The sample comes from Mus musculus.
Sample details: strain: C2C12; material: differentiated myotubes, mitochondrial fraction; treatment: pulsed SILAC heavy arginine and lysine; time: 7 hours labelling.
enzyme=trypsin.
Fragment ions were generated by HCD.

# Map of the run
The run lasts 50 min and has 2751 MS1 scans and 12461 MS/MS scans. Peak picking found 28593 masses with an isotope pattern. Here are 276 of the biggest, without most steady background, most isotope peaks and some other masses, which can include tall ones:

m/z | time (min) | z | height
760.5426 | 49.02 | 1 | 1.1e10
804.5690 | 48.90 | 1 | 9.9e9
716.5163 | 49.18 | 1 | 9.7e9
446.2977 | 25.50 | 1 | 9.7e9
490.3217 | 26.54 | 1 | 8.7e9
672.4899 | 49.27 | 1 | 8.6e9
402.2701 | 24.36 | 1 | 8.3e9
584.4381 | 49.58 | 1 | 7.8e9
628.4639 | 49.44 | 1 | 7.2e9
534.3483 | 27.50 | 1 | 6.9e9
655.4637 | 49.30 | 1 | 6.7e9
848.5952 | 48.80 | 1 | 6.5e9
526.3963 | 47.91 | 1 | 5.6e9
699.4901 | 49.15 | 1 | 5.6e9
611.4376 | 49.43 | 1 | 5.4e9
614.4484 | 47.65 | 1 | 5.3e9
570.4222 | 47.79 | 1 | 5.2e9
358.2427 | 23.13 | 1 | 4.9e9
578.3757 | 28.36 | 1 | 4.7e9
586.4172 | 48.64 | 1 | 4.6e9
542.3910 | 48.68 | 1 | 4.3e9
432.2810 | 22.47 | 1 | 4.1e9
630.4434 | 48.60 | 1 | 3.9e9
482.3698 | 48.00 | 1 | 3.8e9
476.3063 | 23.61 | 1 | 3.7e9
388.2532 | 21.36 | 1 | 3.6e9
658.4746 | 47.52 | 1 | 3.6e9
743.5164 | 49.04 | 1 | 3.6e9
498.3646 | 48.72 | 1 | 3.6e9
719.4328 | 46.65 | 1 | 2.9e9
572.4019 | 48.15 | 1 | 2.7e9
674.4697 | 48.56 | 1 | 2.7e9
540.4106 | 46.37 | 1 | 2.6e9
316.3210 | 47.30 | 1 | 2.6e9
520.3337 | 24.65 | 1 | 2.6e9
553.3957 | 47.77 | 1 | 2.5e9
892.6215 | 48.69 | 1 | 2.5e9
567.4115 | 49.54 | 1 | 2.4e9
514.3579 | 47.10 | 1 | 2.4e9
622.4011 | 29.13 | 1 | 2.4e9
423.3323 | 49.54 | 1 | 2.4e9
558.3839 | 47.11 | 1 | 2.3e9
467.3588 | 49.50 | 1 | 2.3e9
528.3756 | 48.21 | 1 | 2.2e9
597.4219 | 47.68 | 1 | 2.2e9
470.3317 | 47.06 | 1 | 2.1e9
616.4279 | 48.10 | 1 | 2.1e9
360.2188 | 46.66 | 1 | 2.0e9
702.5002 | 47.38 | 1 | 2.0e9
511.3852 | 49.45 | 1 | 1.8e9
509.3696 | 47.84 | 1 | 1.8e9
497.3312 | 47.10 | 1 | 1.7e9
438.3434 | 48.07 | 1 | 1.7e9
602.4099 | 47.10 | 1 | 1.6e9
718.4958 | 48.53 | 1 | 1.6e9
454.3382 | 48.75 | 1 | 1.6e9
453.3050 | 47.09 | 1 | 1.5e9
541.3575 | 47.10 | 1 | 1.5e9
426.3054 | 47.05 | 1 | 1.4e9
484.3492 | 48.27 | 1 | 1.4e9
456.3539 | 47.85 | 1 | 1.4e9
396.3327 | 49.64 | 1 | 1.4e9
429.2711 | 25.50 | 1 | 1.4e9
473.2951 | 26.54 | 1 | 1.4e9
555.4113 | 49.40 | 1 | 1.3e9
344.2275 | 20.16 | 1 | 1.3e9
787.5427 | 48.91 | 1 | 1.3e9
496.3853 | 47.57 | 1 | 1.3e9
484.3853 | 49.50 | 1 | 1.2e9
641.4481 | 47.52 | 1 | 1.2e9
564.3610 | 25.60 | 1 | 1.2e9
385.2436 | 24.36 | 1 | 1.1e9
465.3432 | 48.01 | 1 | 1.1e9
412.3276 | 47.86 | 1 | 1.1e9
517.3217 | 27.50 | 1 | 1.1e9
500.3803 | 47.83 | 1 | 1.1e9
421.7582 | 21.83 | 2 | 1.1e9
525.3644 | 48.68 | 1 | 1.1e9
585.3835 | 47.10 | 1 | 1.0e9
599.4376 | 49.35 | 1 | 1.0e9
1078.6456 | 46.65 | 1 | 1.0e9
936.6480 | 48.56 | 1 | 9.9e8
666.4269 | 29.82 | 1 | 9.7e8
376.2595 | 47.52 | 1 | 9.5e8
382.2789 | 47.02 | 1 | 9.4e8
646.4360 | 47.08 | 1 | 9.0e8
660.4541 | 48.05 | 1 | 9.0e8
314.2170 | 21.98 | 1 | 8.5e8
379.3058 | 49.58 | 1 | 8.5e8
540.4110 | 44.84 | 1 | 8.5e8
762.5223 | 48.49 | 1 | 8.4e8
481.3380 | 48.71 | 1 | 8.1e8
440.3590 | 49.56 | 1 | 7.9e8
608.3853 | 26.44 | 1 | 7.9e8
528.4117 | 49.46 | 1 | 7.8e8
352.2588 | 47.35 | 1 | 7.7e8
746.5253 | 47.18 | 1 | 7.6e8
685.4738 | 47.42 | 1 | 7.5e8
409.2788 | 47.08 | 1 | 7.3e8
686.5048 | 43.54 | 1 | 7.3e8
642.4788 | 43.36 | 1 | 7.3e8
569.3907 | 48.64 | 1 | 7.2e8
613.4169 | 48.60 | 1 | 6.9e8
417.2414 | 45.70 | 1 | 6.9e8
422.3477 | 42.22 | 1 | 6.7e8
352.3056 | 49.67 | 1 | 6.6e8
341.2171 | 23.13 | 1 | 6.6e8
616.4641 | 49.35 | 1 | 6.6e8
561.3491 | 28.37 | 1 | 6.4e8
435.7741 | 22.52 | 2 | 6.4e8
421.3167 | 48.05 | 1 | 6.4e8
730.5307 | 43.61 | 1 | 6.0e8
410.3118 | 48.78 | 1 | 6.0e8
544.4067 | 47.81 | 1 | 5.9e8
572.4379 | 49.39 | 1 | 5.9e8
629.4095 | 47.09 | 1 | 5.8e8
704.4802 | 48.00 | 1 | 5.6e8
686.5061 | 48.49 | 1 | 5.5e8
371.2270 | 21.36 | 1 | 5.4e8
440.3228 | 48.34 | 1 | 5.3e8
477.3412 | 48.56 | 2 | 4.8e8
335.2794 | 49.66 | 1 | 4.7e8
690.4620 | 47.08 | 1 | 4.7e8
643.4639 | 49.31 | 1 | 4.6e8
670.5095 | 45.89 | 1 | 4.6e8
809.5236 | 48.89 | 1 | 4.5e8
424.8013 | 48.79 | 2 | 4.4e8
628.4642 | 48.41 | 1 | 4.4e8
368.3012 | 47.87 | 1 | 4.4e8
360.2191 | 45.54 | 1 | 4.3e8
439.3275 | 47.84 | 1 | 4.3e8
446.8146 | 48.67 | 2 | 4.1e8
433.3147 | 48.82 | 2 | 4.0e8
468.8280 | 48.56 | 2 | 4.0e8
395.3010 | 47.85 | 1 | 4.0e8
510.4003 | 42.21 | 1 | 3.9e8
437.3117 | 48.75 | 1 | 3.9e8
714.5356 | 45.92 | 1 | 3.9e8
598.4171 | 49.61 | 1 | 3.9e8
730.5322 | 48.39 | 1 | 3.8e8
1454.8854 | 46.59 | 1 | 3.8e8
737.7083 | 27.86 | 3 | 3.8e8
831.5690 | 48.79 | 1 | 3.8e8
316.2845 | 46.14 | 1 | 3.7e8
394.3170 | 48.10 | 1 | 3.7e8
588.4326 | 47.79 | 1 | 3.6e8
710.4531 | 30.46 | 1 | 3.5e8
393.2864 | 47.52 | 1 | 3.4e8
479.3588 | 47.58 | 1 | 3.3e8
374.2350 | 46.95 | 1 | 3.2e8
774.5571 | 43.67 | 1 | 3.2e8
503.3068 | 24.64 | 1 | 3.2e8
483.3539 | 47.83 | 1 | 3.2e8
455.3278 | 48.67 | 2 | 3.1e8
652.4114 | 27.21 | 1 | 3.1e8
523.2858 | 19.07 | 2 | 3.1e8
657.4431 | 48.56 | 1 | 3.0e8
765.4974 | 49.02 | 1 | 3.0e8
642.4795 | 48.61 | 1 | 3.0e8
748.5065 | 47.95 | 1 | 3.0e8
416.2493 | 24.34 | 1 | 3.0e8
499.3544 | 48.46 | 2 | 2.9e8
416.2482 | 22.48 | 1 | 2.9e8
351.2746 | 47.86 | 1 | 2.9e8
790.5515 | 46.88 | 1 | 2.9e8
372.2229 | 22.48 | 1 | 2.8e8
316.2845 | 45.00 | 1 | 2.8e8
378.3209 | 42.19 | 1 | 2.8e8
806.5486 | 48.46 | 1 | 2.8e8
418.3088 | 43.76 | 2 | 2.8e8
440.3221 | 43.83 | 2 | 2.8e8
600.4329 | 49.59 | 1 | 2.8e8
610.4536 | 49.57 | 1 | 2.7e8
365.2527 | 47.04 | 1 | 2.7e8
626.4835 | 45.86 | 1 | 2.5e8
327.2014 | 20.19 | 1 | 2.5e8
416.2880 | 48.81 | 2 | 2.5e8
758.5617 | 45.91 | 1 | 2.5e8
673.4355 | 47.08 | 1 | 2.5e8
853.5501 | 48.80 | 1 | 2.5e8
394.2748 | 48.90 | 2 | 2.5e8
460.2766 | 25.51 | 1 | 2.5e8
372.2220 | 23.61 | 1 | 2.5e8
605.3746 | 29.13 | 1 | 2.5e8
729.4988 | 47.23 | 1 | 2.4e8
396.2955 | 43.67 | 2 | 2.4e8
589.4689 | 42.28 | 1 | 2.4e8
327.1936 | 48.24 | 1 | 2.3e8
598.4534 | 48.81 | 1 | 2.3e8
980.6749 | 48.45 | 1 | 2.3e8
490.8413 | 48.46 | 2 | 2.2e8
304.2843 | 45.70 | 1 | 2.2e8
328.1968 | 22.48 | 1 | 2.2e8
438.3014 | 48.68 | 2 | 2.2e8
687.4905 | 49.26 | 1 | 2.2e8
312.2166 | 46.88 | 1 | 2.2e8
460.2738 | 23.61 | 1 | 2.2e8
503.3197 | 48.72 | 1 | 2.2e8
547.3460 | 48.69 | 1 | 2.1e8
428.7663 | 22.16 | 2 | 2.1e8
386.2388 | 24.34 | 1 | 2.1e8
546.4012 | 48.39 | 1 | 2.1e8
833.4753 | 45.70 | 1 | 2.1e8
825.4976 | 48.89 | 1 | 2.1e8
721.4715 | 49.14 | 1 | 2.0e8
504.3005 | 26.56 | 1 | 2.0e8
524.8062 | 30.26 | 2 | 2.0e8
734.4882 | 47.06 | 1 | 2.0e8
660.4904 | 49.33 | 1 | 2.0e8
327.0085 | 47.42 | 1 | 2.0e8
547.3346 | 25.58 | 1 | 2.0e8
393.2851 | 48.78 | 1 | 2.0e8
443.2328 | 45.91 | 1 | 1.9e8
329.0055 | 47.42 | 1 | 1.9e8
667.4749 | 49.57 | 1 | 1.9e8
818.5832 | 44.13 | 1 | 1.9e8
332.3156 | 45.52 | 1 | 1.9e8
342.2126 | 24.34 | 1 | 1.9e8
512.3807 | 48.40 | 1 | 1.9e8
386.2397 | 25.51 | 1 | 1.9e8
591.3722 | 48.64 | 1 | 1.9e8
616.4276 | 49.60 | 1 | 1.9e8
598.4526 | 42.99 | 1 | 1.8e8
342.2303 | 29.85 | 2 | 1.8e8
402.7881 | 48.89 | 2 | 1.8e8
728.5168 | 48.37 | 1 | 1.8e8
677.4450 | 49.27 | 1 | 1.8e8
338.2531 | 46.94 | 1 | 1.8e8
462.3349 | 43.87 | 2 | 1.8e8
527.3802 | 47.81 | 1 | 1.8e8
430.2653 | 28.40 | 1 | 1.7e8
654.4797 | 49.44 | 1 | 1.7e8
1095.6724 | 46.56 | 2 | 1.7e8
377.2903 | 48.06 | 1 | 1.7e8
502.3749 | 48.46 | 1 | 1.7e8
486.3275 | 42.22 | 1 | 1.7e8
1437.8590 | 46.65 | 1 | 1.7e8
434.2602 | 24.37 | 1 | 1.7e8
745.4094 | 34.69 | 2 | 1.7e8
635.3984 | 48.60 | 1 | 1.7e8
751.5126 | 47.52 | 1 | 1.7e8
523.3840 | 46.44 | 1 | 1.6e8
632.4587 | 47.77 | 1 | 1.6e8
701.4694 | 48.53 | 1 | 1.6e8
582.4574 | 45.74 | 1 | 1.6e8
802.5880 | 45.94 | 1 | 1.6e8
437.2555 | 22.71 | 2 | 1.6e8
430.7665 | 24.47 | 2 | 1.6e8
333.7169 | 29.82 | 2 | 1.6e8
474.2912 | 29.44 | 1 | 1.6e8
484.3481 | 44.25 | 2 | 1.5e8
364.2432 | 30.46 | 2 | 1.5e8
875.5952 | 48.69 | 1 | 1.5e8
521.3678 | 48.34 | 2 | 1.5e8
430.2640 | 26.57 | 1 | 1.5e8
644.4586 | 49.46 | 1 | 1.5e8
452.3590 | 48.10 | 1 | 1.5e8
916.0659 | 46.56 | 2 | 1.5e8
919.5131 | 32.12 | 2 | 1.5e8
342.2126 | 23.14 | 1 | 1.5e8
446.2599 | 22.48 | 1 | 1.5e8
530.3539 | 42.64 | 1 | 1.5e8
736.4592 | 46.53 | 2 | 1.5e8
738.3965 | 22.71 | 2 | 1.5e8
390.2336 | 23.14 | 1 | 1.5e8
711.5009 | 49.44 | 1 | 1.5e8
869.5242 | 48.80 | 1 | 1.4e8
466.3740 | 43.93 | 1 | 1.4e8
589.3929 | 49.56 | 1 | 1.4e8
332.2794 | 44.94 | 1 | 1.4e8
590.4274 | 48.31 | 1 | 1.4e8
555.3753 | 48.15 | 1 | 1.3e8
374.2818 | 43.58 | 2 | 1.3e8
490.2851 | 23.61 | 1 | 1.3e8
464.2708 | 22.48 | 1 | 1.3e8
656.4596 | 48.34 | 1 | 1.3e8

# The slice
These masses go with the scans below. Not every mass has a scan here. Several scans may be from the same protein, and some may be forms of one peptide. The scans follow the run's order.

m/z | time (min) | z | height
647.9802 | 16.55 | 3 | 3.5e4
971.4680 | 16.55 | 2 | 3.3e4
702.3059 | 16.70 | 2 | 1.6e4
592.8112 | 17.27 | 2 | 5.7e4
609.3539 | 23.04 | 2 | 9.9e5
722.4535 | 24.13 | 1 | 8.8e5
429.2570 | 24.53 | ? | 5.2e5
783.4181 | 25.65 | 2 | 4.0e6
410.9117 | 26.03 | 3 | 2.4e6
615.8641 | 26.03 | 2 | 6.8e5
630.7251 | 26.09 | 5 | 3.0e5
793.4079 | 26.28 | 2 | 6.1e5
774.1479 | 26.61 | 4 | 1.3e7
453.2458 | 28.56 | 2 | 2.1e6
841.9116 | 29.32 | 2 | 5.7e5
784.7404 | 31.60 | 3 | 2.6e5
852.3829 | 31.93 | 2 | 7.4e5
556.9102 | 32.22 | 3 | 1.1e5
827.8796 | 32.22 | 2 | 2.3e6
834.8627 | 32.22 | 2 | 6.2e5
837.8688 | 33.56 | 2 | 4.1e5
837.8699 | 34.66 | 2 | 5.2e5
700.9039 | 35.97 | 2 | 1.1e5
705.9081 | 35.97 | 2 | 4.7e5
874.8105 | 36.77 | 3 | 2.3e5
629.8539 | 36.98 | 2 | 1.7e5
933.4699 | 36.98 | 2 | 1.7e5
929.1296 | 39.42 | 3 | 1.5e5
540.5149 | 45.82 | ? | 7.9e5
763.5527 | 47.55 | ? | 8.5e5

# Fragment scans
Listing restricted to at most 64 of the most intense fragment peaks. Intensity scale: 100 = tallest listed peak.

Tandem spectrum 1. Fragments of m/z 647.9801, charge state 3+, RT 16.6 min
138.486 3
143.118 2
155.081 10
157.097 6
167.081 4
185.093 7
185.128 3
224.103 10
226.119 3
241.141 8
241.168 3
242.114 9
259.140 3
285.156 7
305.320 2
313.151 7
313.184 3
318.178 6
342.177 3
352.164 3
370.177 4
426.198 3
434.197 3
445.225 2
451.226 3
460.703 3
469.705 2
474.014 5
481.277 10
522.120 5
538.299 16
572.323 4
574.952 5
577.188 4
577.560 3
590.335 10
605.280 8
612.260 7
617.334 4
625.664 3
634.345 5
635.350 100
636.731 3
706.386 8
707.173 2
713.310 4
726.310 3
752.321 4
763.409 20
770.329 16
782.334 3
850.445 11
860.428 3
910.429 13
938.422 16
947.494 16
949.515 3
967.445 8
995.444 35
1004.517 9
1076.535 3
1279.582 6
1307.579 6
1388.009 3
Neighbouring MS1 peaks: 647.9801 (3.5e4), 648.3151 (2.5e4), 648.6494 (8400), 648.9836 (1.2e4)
Best hit: SGDR[Label:13C(6)15N(4)]GETGPAGPSGAPGPAGAR[Label:13C(6)15N(4)] - almost certain, 99%
Peak identities: 185.13 -> y1, 313.18 -> y3, 157.10 -> y3^2, 481.28 -> y5, 241.14 -> y5^2, 538.30 -> y6, 635.35 -> y7, 318.18 -> y7^2, 706.39 -> y8, 763.41 -> y9, 850.45 -> y10, 947.49 -> y11, 1004.52 -> y12, 426.20 -> b4, 242.11 -> b5^2, 612.26 -> b6, 713.31 -> b7, 770.33 -> b8, 434.20 -> b9^2, 938.42 -> b10, 995.44 -> b11, 1307.58 -> b15, 752.32 -> b8-H2O, 460.70 -> b10-H2O^2, 910.43 -> a10, 967.45 -> a11, 155.08 -> GP internal, 167.08 -> PS-H2O internal, 185.09 -> PS internal, 226.12 -> GPA internal, 313.15 -> AGPS internal

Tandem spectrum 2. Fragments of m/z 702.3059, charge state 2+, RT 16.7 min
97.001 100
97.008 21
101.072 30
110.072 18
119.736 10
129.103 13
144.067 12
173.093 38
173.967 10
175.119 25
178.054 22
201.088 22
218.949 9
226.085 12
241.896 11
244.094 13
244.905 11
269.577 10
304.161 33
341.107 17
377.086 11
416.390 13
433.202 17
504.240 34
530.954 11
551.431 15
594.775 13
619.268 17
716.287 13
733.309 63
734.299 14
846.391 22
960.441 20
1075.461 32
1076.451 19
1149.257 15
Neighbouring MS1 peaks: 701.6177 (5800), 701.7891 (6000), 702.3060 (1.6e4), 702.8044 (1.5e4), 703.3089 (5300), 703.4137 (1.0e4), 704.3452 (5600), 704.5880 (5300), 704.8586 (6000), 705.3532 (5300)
Best hit: AEQDNLNDAEER - almost certain, 99%
Peak identities: 175.12 -> y1, 304.16 -> y2, 433.20 -> y3, 504.24 -> y4, 619.27 -> y5, 733.31 -> y6, 846.39 -> y7, 960.44 -> y8, 1075.46 -> y9, 201.09 -> b2, 716.29 -> y6-NH3, 173.09 -> a2, 244.09 -> QD internal, 101.07 -> imm(Q)

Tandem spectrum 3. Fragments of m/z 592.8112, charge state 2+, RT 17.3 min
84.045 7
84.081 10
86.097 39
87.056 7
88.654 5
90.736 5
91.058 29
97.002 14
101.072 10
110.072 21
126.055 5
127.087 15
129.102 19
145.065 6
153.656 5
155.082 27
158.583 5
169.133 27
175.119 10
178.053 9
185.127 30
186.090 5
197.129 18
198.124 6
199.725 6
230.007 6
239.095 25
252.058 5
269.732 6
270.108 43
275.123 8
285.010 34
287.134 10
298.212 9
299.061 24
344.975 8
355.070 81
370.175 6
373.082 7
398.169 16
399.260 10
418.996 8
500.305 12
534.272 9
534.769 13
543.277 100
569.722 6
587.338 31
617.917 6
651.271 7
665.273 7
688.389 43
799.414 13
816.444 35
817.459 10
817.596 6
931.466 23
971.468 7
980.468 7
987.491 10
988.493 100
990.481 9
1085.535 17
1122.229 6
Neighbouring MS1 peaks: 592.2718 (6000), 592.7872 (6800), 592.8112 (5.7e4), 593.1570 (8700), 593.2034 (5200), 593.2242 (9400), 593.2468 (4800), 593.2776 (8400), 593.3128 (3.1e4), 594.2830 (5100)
Best hit: VPGDQTSTTIR[Label:13C(6)15N(4)] - almost certain, 99%
Peak identities: 185.13 -> y1, 298.21 -> y2, 399.26 -> y3, 500.31 -> y4, 587.34 -> y5, 688.39 -> y6, 816.44 -> y7, 931.47 -> y8, 988.49 -> y9, 1085.54 -> y10, 543.28 -> y10^2, 197.13 -> b2, 799.41 -> y7-NH3, 971.47 -> y9-NH3, 534.27 -> y10-H2O^2, 534.77 -> y10-NH3^2, 169.13 -> a2, 127.09 -> PG-CO internal, 155.08 -> PG internal, 270.11 -> PGD internal, 398.17 -> PGDQ internal, 84.05 -> imm(Q-NH3), 86.10 -> imm(L/I), 101.07 -> imm(Q)

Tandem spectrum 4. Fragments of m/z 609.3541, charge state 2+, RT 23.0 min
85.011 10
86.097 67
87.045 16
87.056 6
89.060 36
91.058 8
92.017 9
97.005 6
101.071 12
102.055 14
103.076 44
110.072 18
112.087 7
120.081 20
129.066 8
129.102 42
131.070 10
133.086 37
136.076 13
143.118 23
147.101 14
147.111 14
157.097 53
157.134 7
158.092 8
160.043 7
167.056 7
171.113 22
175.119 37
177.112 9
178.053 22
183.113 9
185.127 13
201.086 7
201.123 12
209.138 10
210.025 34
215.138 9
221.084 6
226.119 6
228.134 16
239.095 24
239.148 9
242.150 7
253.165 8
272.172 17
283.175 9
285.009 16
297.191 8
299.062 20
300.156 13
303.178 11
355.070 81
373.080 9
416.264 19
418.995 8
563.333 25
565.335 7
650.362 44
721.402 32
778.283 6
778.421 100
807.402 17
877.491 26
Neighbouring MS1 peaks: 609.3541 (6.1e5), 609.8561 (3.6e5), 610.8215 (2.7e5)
Best hit: ALRVGASFLQR - highly likely, 90%
Peak identities: 175.12 -> y1, 303.18 -> y2, 416.26 -> y3, 563.33 -> y4, 650.36 -> y5, 721.40 -> y6, 778.42 -> y7, 877.49 -> y8, 185.13 -> b2, 158.09 -> y1-NH3, 565.34 -> y10-NH3^2, 157.13 -> a2, 228.13 -> VGA internal, 86.10 -> imm(L/I), 101.07 -> imm(Q), 112.09 -> imm(R-NH3), 120.08 -> imm(F)

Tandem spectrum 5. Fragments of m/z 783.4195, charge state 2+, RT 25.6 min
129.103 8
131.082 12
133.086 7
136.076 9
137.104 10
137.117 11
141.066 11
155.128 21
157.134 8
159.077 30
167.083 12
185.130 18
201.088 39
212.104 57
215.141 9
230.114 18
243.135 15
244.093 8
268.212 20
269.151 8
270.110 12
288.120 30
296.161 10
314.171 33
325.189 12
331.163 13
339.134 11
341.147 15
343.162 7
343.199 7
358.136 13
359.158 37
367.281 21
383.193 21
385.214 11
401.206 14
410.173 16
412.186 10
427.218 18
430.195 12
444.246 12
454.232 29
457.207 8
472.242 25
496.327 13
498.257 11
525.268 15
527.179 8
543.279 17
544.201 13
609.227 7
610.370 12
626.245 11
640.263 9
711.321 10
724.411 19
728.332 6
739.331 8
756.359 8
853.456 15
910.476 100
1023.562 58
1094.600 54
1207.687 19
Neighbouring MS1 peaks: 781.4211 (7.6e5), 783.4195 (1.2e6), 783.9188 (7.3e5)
Best hit: ASAELALGENNEVLK[Label:13C(6)15N(2)] - almost certain, 99%
Peak identities: 155.13 -> y1, 268.21 -> y2, 367.28 -> y3, 496.33 -> y4, 610.37 -> y5, 724.41 -> y6, 853.46 -> y7, 910.48 -> y8, 1023.56 -> y9, 1094.60 -> y10, 1207.69 -> y11, 159.08 -> b2, 230.11 -> b3, 359.16 -> b4, 472.24 -> b5, 543.28 -> b6, 137.12 -> y1-H2O, 141.07 -> b2-H2O, 212.10 -> b3-H2O, 341.15 -> b4-H2O, 454.23 -> b5-H2O, 525.27 -> b6-H2O, 131.08 -> a2, 331.16 -> a4, 444.25 -> a5, 157.13 -> LA-CO internal, 185.13 -> LA internal, 201.09 -> AE internal, 215.14 -> EL-CO internal, 243.14 -> EL internal, 244.09 -> EN internal, 270.11 -> SAE-H2O internal, 288.12 -> SAE internal, 296.16 -> AEL-H2O internal, 314.17 -> AEL internal, 343.16 -> NEV internal, 358.14 -> ENN internal, 401.21 -> SAEL internal, 457.21 -> NNEV internal

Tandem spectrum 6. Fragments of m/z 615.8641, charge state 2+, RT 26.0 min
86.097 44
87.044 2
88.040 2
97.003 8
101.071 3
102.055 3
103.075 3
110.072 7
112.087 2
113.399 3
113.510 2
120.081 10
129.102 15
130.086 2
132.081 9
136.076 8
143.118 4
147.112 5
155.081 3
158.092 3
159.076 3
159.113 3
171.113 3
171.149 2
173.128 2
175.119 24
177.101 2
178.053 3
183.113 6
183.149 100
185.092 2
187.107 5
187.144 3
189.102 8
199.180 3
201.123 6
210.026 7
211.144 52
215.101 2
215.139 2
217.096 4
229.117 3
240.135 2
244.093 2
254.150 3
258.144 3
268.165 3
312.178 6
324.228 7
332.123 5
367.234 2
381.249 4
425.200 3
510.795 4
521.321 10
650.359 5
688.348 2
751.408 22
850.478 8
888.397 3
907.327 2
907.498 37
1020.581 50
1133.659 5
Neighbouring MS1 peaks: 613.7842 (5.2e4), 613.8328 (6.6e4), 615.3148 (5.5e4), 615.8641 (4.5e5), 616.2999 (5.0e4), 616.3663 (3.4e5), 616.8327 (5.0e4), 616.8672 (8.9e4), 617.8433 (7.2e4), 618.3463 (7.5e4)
Best hit: PILGVTEAFKR - almost certain, 99%
Peak identities: 175.12 -> y1, 521.32 -> y4, 650.36 -> y5, 751.41 -> y6, 850.48 -> y7, 907.50 -> y8, 1020.58 -> y9, 510.80 -> y9^2, 1133.66 -> y10, 211.14 -> b2, 324.23 -> b3, 381.25 -> b4, 158.09 -> y1-NH3, 183.15 -> a2, 143.12 -> LG-CO internal, 171.11 -> LG internal, 173.13 -> VT-CO internal, 183.11 -> VT-H2O internal, 201.12 -> VT internal, 240.14 -> GVT-H2O internal, 258.14 -> GVT internal, 86.10 -> imm(L/I), 102.06 -> imm(E), 112.09 -> imm(R-NH3), 120.08 -> imm(F)

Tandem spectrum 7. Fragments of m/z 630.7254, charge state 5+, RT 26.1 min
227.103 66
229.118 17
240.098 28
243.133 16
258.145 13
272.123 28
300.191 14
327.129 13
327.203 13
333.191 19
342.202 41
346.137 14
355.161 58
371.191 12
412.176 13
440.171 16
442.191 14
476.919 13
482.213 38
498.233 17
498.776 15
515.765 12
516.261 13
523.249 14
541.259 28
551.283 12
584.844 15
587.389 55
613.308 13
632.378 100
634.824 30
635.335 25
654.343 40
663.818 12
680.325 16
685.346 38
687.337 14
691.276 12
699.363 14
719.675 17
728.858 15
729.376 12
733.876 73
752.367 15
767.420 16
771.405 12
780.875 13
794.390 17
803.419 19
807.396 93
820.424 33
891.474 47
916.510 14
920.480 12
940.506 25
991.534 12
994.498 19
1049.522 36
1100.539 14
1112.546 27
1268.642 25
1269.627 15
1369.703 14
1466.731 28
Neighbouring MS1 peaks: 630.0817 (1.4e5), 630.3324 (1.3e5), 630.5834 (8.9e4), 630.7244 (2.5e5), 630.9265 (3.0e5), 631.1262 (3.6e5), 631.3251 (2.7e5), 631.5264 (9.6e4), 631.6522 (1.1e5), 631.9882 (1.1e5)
Best hit: IPEQSVLLLHAC[Carbamidomethyl]AHNPTGVD[Carbamidomethyl]PRPEQWK - about even, 40%
Peak identities: 333.19 -> y2, 687.34 -> y5, 940.51 -> y7, 1112.55 -> y8, 1268.64 -> y10, 634.82 -> y10^2, 1369.70 -> y11, 685.35 -> y11^2, 1466.73 -> y12, 733.88 -> y12^2, 719.68 -> y18^3, 654.34 -> b6, 767.42 -> b7, 258.15 -> TGV internal, 300.19 -> SVL internal, 355.16 -> PEQ internal, 440.17 -> HAC[Carbamidomethyl]A internal, 442.19 -> PEQS internal, 482.21 -> LHAC[Carbamidomethyl] internal, 541.26 -> PEQSV internal, 794.39 -> PRPEQW internal

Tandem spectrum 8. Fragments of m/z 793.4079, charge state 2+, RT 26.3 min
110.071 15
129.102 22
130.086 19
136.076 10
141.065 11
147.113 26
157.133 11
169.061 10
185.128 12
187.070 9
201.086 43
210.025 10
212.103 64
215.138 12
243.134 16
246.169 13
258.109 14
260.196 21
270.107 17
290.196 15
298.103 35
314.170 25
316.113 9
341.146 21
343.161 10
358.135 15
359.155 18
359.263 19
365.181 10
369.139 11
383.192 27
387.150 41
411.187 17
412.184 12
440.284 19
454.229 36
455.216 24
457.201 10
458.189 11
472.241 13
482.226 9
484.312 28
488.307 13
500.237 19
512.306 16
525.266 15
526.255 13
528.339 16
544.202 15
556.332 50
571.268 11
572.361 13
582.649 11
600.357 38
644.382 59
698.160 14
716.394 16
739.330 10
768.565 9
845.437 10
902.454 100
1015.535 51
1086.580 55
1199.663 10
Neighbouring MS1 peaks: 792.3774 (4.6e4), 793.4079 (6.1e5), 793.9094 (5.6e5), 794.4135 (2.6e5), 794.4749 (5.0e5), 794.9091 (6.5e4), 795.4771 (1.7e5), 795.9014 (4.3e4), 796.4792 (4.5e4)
Best hit: [Formyl]-ASAELALGENNEVLK - about even, 50% or AS[Formyl]AELALGENNEVLK - less likely, 35%
Too few site-determining ions to place the modification firmly.
Peak identities (best match): 147.11 -> y1, 260.20 -> y2, 359.26 -> y3, 488.31 -> y4, 716.39 -> y6, 845.44 -> y7, 902.45 -> y8, 1015.54 -> y9, 1086.58 -> y10, 1199.66 -> y11, 187.07 -> b2, 258.11 -> b3, 387.15 -> b4, 500.24 -> b5, 571.27 -> b6, 129.10 -> y1-H2O, 130.09 -> y1-NH3, 169.06 -> b2-H2O, 369.14 -> b4-H2O, 482.23 -> b5-H2O, 359.16 -> a4, 472.24 -> a5, 314.17 -> AEL internal, 343.16 -> NEV internal, 358.14 -> ENN internal, 457.20 -> NNEV internal

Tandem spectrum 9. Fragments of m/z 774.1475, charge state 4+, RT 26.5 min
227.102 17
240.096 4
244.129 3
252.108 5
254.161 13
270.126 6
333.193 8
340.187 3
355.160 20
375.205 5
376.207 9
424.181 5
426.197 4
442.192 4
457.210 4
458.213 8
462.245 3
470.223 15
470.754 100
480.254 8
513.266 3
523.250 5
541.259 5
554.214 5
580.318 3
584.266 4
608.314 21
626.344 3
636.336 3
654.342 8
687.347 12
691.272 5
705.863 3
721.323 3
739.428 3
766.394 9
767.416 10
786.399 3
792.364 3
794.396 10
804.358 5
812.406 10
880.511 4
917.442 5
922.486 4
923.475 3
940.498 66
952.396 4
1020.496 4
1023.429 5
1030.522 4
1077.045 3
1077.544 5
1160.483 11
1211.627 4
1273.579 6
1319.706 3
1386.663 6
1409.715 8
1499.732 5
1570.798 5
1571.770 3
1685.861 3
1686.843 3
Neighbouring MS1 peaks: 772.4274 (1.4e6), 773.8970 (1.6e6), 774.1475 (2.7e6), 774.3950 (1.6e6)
Best hit: IPEQSVLLLHAC[Carbamidomethyl]AHNPTGVDPRPEQWK selected as M+1 - about even, 60% or IPEQSVLLLHAC[Carbamidomethyl]AHN[Deamidated]PTGVDPRPEQWK - less likely, 25%
A deamidated peptide is hard to tell from a heavier isotope of the unmodified one.
Peak identities (best match): 333.19 -> y2, 687.35 -> y5, 940.50 -> y7, 470.75 -> y7^2, 1211.63 -> y10, 1409.72 -> y12, 340.19 -> b3, 654.34 -> b6, 880.51 -> b8, 1077.05 -> b20^2, 922.49 -> y7-H2O, 923.48 -> y7-NH3, 462.25 -> y7-NH3^2, 636.34 -> b6-H2O, 227.10 -> PE internal, 252.11 -> HN internal, 254.16 -> PR internal, 355.16 -> PEQ internal, 442.19 -> PEQS internal, 470.22 -> PTGVD internal, 480.25 -> PRPE internal, 541.26 -> PEQSV internal, 608.31 -> PRPEQ internal, 794.40 -> PRPEQW internal, 1077.54 -> b20^2 M+1

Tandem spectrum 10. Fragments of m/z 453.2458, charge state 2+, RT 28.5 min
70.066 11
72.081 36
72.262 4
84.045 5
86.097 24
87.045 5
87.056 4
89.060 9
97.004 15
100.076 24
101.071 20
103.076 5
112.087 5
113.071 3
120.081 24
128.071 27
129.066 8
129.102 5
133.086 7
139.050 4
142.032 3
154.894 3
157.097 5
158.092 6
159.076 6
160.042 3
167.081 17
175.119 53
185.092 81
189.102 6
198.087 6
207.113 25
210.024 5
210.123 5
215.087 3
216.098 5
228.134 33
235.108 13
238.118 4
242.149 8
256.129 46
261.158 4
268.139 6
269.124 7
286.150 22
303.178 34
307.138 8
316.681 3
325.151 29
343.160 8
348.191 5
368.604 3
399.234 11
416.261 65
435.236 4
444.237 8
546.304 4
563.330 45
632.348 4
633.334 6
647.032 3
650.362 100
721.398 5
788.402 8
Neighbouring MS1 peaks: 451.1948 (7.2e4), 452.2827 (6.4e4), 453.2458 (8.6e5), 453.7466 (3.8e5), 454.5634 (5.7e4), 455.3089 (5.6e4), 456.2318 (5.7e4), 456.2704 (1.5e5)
Relative to scan 4, this peptide measures about 312.22 Da lighter. The peaks in common include scan 4's y1, y2, y3, y4, y5 and y6.
Best hit: [Formyl]-VGASFLQR - highly likely, 90%
Peak identities: 175.12 -> y1, 303.18 -> y2, 416.26 -> y3, 563.33 -> y4, 650.36 -> y5, 721.40 -> y6, 128.07 -> b1, 185.09 -> b2, 256.13 -> b3, 343.16 -> b4, 158.09 -> y1-NH3, 286.15 -> y2-NH3, 399.23 -> y3-NH3, 546.30 -> y4-NH3, 632.35 -> y5-H2O, 633.33 -> y5-NH3, 316.68 -> y5-H2O^2, 167.08 -> b2-H2O, 238.12 -> b3-H2O, 325.15 -> b4-H2O, 100.08 -> a1, 157.10 -> a2, 228.13 -> a3, 444.24 -> precursor-H2O^2, 129.07 -> GA internal, 159.08 -> AS internal, 198.09 -> GAS-H2O internal, 207.11 -> SF-CO internal, 216.10 -> GAS internal, 235.11 -> SF internal, 242.15 -> LQ internal, 261.16 -> FL internal, 348.19 -> SFL internal, 72.08 -> imm(V), 84.05 -> imm(Q-NH3), 86.10 -> imm(L/I), 101.07 -> imm(Q), 112.09 -> imm(R-NH3), 120.08 -> imm(F)

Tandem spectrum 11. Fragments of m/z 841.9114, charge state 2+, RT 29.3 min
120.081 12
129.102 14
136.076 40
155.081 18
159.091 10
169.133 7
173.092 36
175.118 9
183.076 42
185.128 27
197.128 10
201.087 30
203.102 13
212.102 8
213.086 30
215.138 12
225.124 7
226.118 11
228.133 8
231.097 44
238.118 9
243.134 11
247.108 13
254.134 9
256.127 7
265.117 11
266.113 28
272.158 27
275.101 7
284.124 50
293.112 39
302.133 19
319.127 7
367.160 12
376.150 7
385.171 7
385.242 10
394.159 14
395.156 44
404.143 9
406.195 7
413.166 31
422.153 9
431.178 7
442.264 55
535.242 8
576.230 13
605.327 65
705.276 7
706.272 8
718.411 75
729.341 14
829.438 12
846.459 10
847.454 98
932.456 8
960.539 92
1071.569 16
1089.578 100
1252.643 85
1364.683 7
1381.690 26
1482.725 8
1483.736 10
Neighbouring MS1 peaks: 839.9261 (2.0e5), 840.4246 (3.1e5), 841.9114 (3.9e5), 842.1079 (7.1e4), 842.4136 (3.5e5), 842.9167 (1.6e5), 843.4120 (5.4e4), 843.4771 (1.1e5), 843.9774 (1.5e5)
Best hit: EATEYEIELYGISR[Label:13C(6)15N(4)] - almost certain, 99%
Peak identities: 185.13 -> y1, 272.16 -> y2, 385.24 -> y3, 442.26 -> y4, 605.33 -> y5, 718.41 -> y6, 847.45 -> y7, 960.54 -> y8, 1089.58 -> y9, 1252.64 -> y10, 1381.69 -> y11, 1482.73 -> y12, 201.09 -> b2, 302.13 -> b3, 431.18 -> b4, 829.44 -> y7-H2O, 1071.57 -> y9-H2O, 183.08 -> b2-H2O, 284.12 -> b3-H2O, 413.17 -> b4-H2O, 576.23 -> b5-H2O, 705.28 -> b6-H2O, 173.09 -> a2, 203.10 -> TE-CO internal, 213.09 -> TE-H2O internal, 215.14 -> EI-CO internal, 225.12 -> EI-H2O internal, 231.10 -> TE internal, 243.13 -> EI internal, 265.12 -> EY-CO internal, 275.10 -> EY-H2O internal, 293.11 -> EY internal, 376.15 -> TEY-H2O internal, 394.16 -> TEY internal, 404.14 -> EYE-H2O internal, 406.20 -> YEI internal, 422.15 -> EYE internal, 535.24 -> EYEI internal, 136.08 -> imm(Y), 1483.74 -> y12 M+1

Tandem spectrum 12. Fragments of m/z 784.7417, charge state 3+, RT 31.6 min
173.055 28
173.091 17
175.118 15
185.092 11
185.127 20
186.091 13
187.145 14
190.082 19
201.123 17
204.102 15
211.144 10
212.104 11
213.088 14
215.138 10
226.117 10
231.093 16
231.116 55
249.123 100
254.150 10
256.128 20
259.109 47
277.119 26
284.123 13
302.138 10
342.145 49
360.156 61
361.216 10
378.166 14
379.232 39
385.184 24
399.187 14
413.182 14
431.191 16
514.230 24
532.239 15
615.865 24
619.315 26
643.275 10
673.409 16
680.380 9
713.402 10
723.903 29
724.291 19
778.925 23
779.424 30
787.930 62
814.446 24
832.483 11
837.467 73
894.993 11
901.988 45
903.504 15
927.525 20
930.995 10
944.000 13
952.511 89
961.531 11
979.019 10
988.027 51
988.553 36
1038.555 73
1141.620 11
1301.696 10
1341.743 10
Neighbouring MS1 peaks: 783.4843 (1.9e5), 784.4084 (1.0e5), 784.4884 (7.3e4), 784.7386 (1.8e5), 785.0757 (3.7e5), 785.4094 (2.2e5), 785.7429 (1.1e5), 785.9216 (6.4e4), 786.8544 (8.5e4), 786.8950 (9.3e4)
Best hit: EFTATEVQSETALLTWR[Label:13C(6)15N(4)]PPR[Label:13C(6)15N(4)] - almost certain, 99%
Peak identities: 185.13 -> y1, 379.23 -> y3, 615.87 -> y10^2, 680.38 -> y11^2, 723.90 -> y12^2, 787.93 -> y13^2, 837.47 -> y14^2, 901.99 -> y15^2, 952.51 -> y16^2, 988.03 -> y17^2, 1038.56 -> y18^2, 277.12 -> b2, 378.17 -> b3, 1341.74 -> y11-H2O, 778.93 -> y13-H2O^2, 779.42 -> y13-NH3^2, 944.00 -> y16-NH3^2, 979.02 -> y17-H2O^2, 259.11 -> b2-H2O, 360.16 -> b3-H2O, 431.19 -> b4-H2O, 532.24 -> b5-H2O, 249.12 -> a2, 173.09 -> TA internal, 187.15 -> LT-CO internal, 215.14 -> LT internal

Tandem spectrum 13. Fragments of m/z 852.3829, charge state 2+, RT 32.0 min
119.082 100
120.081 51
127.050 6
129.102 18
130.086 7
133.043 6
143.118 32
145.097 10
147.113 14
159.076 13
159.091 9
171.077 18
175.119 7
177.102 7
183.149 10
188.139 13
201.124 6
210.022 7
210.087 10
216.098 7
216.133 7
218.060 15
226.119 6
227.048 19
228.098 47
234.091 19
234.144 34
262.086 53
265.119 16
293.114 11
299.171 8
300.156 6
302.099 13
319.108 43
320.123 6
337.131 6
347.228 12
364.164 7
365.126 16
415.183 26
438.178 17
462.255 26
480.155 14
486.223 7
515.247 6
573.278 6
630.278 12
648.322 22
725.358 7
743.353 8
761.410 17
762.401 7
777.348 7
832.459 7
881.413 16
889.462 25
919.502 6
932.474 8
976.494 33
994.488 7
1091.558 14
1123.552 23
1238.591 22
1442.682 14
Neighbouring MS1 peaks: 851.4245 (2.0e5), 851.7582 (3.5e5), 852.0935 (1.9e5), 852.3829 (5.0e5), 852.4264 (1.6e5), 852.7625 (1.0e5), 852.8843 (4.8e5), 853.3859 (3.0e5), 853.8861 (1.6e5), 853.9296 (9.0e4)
Best hit: TC[Carbamidomethyl]GFDFSGALE[Carbamidomethyl]DISK - highly likely, 85%
Peak identities: 147.11 -> y1, 234.14 -> y2, 347.23 -> y3, 462.26 -> y4, 648.32 -> y5, 761.41 -> y6, 889.46 -> y8, 976.49 -> y9, 1123.55 -> y10, 1238.59 -> y11, 1442.68 -> y13, 262.09 -> b2, 319.11 -> b3, 129.10 -> y1-H2O, 130.09 -> y1-NH3, 216.13 -> y2-H2O, 234.09 -> a2, 201.12 -> IS internal, 216.10 -> SGA internal, 218.06 -> C[Carbamidomethyl]G internal, 300.16 -> LE[Carbamidomethyl] internal, 302.10 -> E[Carbamidomethyl]D internal, 320.12 -> GFD internal, 365.13 -> C[Carbamidomethyl]GF internal, 415.18 -> LE[Carbamidomethyl]D internal, 480.16 -> C[Carbamidomethyl]GFD internal, 486.22 -> ALE[Carbamidomethyl]D internal, 120.08 -> imm(F), 133.04 -> imm(C(cam))

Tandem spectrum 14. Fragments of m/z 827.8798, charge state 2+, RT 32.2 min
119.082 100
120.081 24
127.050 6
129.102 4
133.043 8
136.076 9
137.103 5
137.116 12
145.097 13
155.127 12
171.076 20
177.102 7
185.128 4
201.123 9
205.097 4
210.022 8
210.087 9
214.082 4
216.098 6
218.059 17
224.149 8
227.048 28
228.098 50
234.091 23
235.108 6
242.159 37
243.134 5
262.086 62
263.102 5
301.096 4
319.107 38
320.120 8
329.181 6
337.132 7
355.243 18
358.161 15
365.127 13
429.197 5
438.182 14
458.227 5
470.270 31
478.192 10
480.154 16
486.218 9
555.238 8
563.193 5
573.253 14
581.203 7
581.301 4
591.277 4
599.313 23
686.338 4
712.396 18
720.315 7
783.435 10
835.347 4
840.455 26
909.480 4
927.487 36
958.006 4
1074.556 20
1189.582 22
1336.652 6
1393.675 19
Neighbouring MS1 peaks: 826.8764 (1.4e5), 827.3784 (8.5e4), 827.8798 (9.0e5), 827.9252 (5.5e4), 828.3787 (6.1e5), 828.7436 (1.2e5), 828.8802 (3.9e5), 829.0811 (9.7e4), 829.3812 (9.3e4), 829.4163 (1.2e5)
Relative to scan 13, the neutral mass is about 49.01 Da lighter. The peaks in common include that scan's b2 and b3. Moved by the same mass: that scan's y5 to 599.31, y6 to 712.40, y8 to 840.46, y9 to 927.49, y10 to 1074.56.
Best hit: TC[Carbamidomethyl]GFDFSGALEDISK[Label:13C(6)15N(2)] - almost certain, 99%
Peak identities: 155.13 -> y1, 242.16 -> y2, 355.24 -> y3, 470.27 -> y4, 599.31 -> y5, 712.40 -> y6, 783.44 -> y7, 840.46 -> y8, 927.49 -> y9, 1074.56 -> y10, 1189.58 -> y11, 1336.65 -> y12, 1393.68 -> y13, 262.09 -> b2, 319.11 -> b3, 581.20 -> b5, 137.12 -> y1-H2O, 224.15 -> y2-H2O, 581.30 -> y5-H2O, 909.48 -> y9-H2O, 301.10 -> b3-H2O, 563.19 -> b5-H2O, 234.09 -> a2, 177.10 -> GF-CO internal, 185.13 -> AL internal, 201.12 -> IS internal, 205.10 -> GF internal, 216.10 -> SGA internal, 218.06 -> C[Carbamidomethyl]G internal, 235.11 -> FS internal, 243.13 -> LE internal, 263.10 -> FD internal, 329.18 -> SGAL internal, 358.16 -> LED internal, 365.13 -> C[Carbamidomethyl]GF internal, 429.20 -> ALED internal, 480.15 -> C[Carbamidomethyl]GFD internal, 120.08 -> imm(F), 133.04 -> imm(C(cam))

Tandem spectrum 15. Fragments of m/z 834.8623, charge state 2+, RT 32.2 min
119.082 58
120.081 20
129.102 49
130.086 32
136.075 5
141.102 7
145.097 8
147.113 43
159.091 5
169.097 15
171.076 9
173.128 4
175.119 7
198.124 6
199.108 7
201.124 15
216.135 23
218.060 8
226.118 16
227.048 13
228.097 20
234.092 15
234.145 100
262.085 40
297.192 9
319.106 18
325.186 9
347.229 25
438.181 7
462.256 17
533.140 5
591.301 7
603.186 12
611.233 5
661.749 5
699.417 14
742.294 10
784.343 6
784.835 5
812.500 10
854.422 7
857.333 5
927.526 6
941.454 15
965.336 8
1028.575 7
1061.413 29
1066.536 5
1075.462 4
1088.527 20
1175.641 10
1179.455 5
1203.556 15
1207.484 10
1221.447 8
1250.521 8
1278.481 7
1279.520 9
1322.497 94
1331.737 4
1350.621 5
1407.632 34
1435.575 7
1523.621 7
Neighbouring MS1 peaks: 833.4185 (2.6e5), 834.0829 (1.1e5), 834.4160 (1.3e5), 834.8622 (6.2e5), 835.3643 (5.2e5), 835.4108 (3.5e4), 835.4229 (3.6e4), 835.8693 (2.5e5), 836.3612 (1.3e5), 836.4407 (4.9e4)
Relative to scan 13, this peptide measures about 35.04 Da lighter. Recurring here: that scan's b2, b3, y1, y2, y3 and y4. Moved by the same mass: that scan's y11 to 1203.56, y13 to 1407.63.
Best hit: TC[Carbamidomethyl]GFDFSGALEDISK plus a sodium ion in place of a proton (+21.982 Da), site not determined - highly likely, 90%
Peak identities: 147.11 -> y1, 234.15 -> y2, 347.23 -> y3, 462.26 -> y4, 591.30 -> y5, 1066.54 -> y10, 1203.56 -> y11, 1350.62 -> y12, 1407.63 -> y13, 784.34 -> y14^2, 262.09 -> b2, 319.11 -> b3, 603.19 -> b5, 965.34 -> b9, 1207.48 -> b11, 1322.50 -> b12, 1435.58 -> b13, 129.10 -> y1-H2O, 130.09 -> y1-NH3, 216.14 -> y2-H2O, 234.09 -> a2, 173.13 -> IS-CO internal, 201.12 -> IS internal, 218.06 -> C[Carbamidomethyl]G internal, 120.08 -> imm(F)

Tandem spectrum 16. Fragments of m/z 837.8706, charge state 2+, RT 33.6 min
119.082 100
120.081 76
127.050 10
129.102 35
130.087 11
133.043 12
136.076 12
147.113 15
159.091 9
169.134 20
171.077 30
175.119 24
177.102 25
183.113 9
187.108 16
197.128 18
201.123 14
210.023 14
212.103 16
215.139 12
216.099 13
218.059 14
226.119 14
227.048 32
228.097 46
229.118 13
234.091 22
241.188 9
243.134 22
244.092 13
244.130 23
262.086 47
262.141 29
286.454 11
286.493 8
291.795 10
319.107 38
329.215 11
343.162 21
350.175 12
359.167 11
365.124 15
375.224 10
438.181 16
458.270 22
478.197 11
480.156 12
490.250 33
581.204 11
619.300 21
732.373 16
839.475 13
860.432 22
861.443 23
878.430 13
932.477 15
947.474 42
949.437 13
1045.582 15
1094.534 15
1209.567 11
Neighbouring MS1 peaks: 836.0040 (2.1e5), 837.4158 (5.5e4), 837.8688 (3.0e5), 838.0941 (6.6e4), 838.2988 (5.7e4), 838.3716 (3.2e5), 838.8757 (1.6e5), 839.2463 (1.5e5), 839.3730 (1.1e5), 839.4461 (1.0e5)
Compared with scan 13, this peptide measures about 29.02 Da lighter. Recurring here: scan 13's b2, b3 and y1. Shifted by that mass: that scan's y5 to 619.30, y6 to 732.37, y8 to 860.43, y9 to 947.47, y10 to 1094.53.
Best hit: TC[Carbamidomethyl]GFDFSGALEDIS[Formyl]K - highly likely, 90%
Peak identities: 147.11 -> y1, 262.14 -> y2, 375.22 -> y3, 490.25 -> y4, 619.30 -> y5, 732.37 -> y6, 860.43 -> y8, 947.47 -> y9, 1094.53 -> y10, 1209.57 -> y11, 262.09 -> b2, 319.11 -> b3, 581.20 -> b5, 129.10 -> y1-H2O, 130.09 -> y1-NH3, 244.13 -> y2-H2O, 234.09 -> a2, 216.10 -> SGA internal, 480.16 -> C[Carbamidomethyl]GFD internal, 120.08 -> imm(F), 133.04 -> imm(C(cam)), 861.44 -> y8 M+1

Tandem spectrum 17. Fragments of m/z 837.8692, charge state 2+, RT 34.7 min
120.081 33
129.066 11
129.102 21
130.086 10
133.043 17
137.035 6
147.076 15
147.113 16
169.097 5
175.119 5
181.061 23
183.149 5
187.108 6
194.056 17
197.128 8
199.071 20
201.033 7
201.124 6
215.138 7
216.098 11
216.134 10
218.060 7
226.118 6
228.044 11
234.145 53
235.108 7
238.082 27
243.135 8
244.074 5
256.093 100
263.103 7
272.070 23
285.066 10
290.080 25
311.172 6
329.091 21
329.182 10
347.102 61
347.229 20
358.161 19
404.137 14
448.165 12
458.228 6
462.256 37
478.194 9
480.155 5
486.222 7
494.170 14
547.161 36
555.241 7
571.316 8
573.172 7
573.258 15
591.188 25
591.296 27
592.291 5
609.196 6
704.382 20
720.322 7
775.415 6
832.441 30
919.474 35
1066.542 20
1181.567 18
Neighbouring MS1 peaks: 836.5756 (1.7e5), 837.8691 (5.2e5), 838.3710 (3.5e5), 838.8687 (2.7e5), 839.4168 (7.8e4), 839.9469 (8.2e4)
Compared with scan 13, this peptide measures about 29.03 Da lighter. The peaks in common include scan 13's y1, y2, y3 and y4. Shifted by that mass: scan 13's b3 to 290.08 (b2 here).
Best hit: [Formyl]-TC[Carbamidomethyl]GFDFSGALEDISK - highly likely, 90%
Peak identities: 147.11 -> y1, 234.15 -> y2, 347.23 -> y3, 462.26 -> y4, 591.30 -> y5, 704.38 -> y6, 775.42 -> y7, 832.44 -> y8, 919.47 -> y9, 1066.54 -> y10, 1181.57 -> y11, 290.08 -> b2, 347.10 -> b3, 494.17 -> b4, 609.20 -> b5, 129.10 -> y1-H2O, 130.09 -> y1-NH3, 216.13 -> y2-H2O, 272.07 -> b2-H2O, 329.09 -> b3-H2O, 591.19 -> b5-H2O, 129.07 -> GA internal, 201.12 -> IS internal, 215.14 -> LE-CO internal, 216.10 -> SGA internal, 218.06 -> C[Carbamidomethyl]G internal, 235.11 -> FS internal, 243.14 -> LE internal, 263.10 -> FD internal, 329.18 -> SGAL internal, 358.16 -> LED internal, 480.16 -> C[Carbamidomethyl]GFD internal, 120.08 -> imm(F), 133.04 -> imm(C(cam))

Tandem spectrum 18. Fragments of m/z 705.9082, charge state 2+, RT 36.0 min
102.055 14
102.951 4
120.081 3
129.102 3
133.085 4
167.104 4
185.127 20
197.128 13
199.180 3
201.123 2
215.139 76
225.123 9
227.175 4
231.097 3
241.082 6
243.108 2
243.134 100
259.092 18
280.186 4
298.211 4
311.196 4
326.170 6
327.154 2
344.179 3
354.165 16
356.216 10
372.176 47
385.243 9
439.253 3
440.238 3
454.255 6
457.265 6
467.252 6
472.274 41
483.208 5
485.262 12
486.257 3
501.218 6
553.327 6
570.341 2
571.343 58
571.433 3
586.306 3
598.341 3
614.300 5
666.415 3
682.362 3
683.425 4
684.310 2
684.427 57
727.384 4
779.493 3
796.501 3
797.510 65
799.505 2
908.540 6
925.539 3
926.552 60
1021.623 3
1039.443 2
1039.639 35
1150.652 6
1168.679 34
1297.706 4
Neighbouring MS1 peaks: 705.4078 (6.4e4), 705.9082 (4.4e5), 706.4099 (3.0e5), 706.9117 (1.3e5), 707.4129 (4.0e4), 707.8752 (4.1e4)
Best hit: LEELELLVSSLR[Label:13C(6)15N(4)] - almost certain, 99%
Peak identities: 185.13 -> y1, 298.21 -> y2, 385.24 -> y3, 472.27 -> y4, 571.34 -> y5, 684.43 -> y6, 797.51 -> y7, 926.55 -> y8, 1039.64 -> y9, 1168.68 -> y10, 243.13 -> b2, 372.18 -> b3, 485.26 -> b4, 614.30 -> b5, 727.38 -> b6, 553.33 -> y5-H2O, 666.42 -> y6-H2O, 779.49 -> y7-H2O, 908.54 -> y8-H2O, 1021.62 -> y9-H2O, 225.12 -> b2-H2O, 354.17 -> b3-H2O, 467.25 -> b4-H2O, 215.14 -> a2, 344.18 -> a3, 457.27 -> a4, 586.31 -> a5, 199.18 -> LL-CO internal, 201.12 -> SL internal, 227.18 -> LL internal, 231.10 -> EE-CO internal, 241.08 -> EE-H2O internal, 259.09 -> EE internal, 356.22 -> LEL internal, 501.22 -> EELE internal, 102.06 -> imm(E)

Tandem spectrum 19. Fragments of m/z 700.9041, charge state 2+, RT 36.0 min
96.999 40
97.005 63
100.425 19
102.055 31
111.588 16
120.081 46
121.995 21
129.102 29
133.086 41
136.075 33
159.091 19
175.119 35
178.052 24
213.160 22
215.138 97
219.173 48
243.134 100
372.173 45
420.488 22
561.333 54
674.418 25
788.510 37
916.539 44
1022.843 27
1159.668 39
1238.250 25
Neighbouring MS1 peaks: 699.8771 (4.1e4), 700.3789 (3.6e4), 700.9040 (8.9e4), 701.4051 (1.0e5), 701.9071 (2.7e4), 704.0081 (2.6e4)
Against scan 18, this peptide measures about 10.01 Da lighter. Shared peaks include scan 18's b2 and b3. Shifted by that mass: scan 18's y1 to 175.12, y5 to 561.33, y6 to 674.42, y8 to 916.54.
Best hit: LEELELLVSSLR - almost certain, 99%
Peak identities: 175.12 -> y1, 561.33 -> y5, 674.42 -> y6, 916.54 -> y8, 243.13 -> b2, 372.17 -> b3, 215.14 -> a2, 213.16 -> LV internal, 102.06 -> imm(E)

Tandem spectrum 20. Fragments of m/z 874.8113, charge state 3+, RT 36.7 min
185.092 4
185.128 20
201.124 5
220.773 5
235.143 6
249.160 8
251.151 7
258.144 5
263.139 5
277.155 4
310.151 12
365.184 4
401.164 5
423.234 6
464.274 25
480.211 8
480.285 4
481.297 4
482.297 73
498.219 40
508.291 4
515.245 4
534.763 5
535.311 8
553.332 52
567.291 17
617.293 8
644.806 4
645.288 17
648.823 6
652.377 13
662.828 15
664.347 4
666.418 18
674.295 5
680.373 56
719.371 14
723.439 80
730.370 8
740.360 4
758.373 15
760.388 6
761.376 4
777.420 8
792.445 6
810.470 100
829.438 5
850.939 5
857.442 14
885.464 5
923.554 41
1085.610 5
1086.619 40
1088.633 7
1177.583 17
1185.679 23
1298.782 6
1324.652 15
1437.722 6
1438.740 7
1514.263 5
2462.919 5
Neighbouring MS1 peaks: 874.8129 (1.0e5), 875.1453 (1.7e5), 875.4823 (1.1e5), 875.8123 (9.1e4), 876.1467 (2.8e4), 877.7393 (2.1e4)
Best hit: TAHISGLPPSTDFIVYLSGIAPSIR[Label:13C(6)15N(4)] - almost certain, 99%
Peak identities: 185.13 -> y1, 482.30 -> y4, 553.33 -> y5, 666.42 -> y6, 723.44 -> y7, 810.47 -> y8, 923.55 -> y9, 1086.62 -> y10, 1185.68 -> y11, 1298.78 -> y12, 310.15 -> b3, 423.23 -> b4, 567.29 -> b6, 680.37 -> b7, 777.42 -> b8, 1177.58 -> b12, 1324.65 -> b13, 662.83 -> b13^2, 1437.72 -> b14, 719.37 -> b14^2, 652.38 -> a7, 185.09 -> PS internal, 201.12 -> IS internal, 235.14 -> VY-CO internal, 249.16 -> YL-CO internal, 251.15 -> HI internal, 258.14 -> ISG internal, 263.14 -> VY internal, 277.16 -> YL internal, 401.16 -> PSTD internal, 498.22 -> PPSTD internal, 645.29 -> PPSTDF internal

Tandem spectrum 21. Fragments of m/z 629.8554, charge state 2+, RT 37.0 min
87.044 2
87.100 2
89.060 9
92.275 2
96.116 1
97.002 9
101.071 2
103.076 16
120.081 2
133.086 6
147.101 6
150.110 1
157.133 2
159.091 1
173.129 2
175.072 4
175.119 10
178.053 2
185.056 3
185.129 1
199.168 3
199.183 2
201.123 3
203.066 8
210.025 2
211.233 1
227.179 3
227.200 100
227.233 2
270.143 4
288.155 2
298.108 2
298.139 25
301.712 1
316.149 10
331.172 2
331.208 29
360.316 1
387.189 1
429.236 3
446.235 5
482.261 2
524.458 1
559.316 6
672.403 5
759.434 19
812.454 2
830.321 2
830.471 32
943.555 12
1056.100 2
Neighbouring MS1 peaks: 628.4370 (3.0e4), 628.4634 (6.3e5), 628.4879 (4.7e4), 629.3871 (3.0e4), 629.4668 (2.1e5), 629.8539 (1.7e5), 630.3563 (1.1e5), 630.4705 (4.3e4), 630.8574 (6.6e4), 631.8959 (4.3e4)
Best hit: DSLLASLLDGVR - almost certain, 99%
Peak identities: 175.12 -> y1, 331.21 -> y3, 446.24 -> y4, 559.32 -> y5, 672.40 -> y6, 759.43 -> y7, 830.47 -> y8, 943.56 -> y9, 203.07 -> b2, 316.15 -> b3, 429.24 -> b4, 812.45 -> y8-H2O, 185.06 -> b2-H2O, 298.14 -> b3-H2O, 482.26 -> b5-H2O, 175.07 -> a2, 288.16 -> a3, 157.13 -> LA-CO internal, 173.13 -> SL-CO internal, 185.13 -> LA internal, 201.12 -> SL internal

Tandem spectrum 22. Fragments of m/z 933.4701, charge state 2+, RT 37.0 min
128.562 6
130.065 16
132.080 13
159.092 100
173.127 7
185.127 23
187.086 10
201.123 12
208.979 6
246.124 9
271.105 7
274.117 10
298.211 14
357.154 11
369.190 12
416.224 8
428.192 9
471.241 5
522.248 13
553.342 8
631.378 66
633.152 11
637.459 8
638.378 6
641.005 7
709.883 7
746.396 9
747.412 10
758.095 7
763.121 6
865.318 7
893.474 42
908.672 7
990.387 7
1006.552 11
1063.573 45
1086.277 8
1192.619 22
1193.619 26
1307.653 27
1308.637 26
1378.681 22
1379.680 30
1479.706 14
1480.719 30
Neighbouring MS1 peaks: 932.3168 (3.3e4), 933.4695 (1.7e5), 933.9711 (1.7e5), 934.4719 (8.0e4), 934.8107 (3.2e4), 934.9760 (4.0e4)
Best hit: LSWTADEGIFDSFVIR[Label:13C(6)15N(4)] - almost certain, 99%
Peak identities: 185.13 -> y1, 298.21 -> y2, 631.38 -> y5, 746.40 -> y6, 893.47 -> y7, 1006.55 -> y8, 1063.57 -> y9, 1192.62 -> y10, 1307.65 -> y11, 1378.68 -> y12, 201.12 -> b2, 369.19 -> b3-H2O, 173.13 -> a2, 246.12 -> SW-CO internal, 274.12 -> SW internal, 159.09 -> imm(W), 1193.62 -> y10 M+1, 1379.68 -> y12 M+1

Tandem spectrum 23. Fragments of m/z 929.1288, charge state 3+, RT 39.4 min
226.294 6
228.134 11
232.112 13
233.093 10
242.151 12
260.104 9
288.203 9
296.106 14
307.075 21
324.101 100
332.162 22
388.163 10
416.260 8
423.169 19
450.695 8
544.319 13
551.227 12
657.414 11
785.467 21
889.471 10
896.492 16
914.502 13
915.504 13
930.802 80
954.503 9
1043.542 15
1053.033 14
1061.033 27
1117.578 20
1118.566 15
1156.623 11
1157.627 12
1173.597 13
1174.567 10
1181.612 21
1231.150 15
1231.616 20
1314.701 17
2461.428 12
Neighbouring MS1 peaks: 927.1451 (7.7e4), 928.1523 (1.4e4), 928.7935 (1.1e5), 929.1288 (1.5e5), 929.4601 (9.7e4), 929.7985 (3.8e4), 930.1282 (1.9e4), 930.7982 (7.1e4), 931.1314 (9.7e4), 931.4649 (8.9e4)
Best hit: C[Carbamidomethyl]YSVAAQFEEC[Carbamidomethyl]R[Label:13C(6)15N(4)]EK[Label:13C(6)15N(2)]ITEMPGIIK[Label:13C(6)15N(2)] - about even, 45%
Peak identities: 896.49 -> y8, 1231.62 -> y21^2, 324.10 -> b2, 296.11 -> a2, 242.15 -> VAA internal

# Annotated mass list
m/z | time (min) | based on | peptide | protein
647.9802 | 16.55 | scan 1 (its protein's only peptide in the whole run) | SGDR[Label:13C(6)15N(4)]GETGPAGPSGAPGPAGAR[Label:13C(6)15N(4)] | Col3a1 (rests on one peptide)
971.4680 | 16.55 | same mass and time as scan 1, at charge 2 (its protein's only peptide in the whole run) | SGDR[Label:13C(6)15N(4)]GETGPAGPSGAPGPAGAR[Label:13C(6)15N(4)] | Col3a1 (rests on one peptide)
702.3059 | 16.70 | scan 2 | AEQDNLNDAEER | Myh6
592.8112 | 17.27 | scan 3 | VPGDQTSTTIR[Label:13C(6)15N(4)] | Tnc
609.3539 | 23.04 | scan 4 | ALRVGASFLQR | Got2
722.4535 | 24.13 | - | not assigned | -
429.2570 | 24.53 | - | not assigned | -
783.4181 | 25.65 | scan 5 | ASAELALGENNEVLK[Label:13C(6)15N(2)] | Got2
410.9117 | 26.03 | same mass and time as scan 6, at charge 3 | PILGVTEAFKR | Got2
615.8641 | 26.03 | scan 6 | PILGVTEAFKR | Got2
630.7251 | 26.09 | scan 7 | IPEQSVLLLHAC[Carbamidomethyl]AHNPTGVD[Carbamidomethyl]PRPEQWK (only a guess) | Got2, if the peptide is right
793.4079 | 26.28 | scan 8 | [Formyl]-ASAELALGENNEVLK (site uncertain) | Got2
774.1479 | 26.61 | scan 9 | IPEQSVLLLHAC[Carbamidomethyl]AHNPTGVDPRPEQWK selected as M+1 (uncertain) | Got2
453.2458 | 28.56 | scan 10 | [Formyl]-VGASFLQR | Got2
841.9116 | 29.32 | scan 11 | EATEYEIELYGISR[Label:13C(6)15N(4)] | Tnc
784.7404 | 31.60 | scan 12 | EFTATEVQSETALLTWR[Label:13C(6)15N(4)]PPR[Label:13C(6)15N(4)] | Tnc
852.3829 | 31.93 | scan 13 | TC[Carbamidomethyl]GFDFSGALE[Carbamidomethyl]DISK | Got2
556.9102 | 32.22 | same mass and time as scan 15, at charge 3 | TC[Carbamidomethyl]GFDFSGALEDISK and a sodium ion in place of a proton (+21.982 Da), position not fixed by the fragments | Got2
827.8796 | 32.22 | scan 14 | TC[Carbamidomethyl]GFDFSGALEDISK[Label:13C(6)15N(2)] | Got2
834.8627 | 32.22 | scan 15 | TC[Carbamidomethyl]GFDFSGALEDISK plus a sodium ion in place of a proton (+21.982 Da), site not determined | Got2
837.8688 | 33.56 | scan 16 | TC[Carbamidomethyl]GFDFSGALEDIS[Formyl]K | Got2
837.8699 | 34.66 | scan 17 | [Formyl]-TC[Carbamidomethyl]GFDFSGALEDISK | Got2
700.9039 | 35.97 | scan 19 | LEELELLVSSLR | Tnc
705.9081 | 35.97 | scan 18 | LEELELLVSSLR[Label:13C(6)15N(4)] | Tnc
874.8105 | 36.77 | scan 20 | TAHISGLPPSTDFIVYLSGIAPSIR[Label:13C(6)15N(4)] | Tnc
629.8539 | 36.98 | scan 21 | DSLLASLLDGVR | Dnajc13
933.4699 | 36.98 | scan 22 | LSWTADEGIFDSFVIR[Label:13C(6)15N(4)] | Tnc
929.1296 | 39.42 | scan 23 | C[Carbamidomethyl]YSVAAQFEEC[Carbamidomethyl]R[Label:13C(6)15N(4)]EK[Label:13C(6)15N(2)]ITEMPGIIK[Label:13C(6)15N(2)] (only a guess) | Dnajc13, if the peptide is right
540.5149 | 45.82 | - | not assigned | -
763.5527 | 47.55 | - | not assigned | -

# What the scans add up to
- Scans 3, 11, 12, 18, 19, 20 and 22: 6 peptides of Tenascin (Tnc, Q80YX1). These scans cover residues 126-137, 670-680, 1401-1425, 1547-1562, 1591-1604 and 1801-1820 of its 2110 residues.
- Scans 4, 5, 6, 8, 9, 10, 13, 14, 15, 16 and 17: 6 peptides of Aspartate aminotransferase, mitochondrial (Got2, P05202). These scans cover residues 43-53, 108-122, 137-147 and 186-227 of its 430 residues. Scan 7 may belong here too.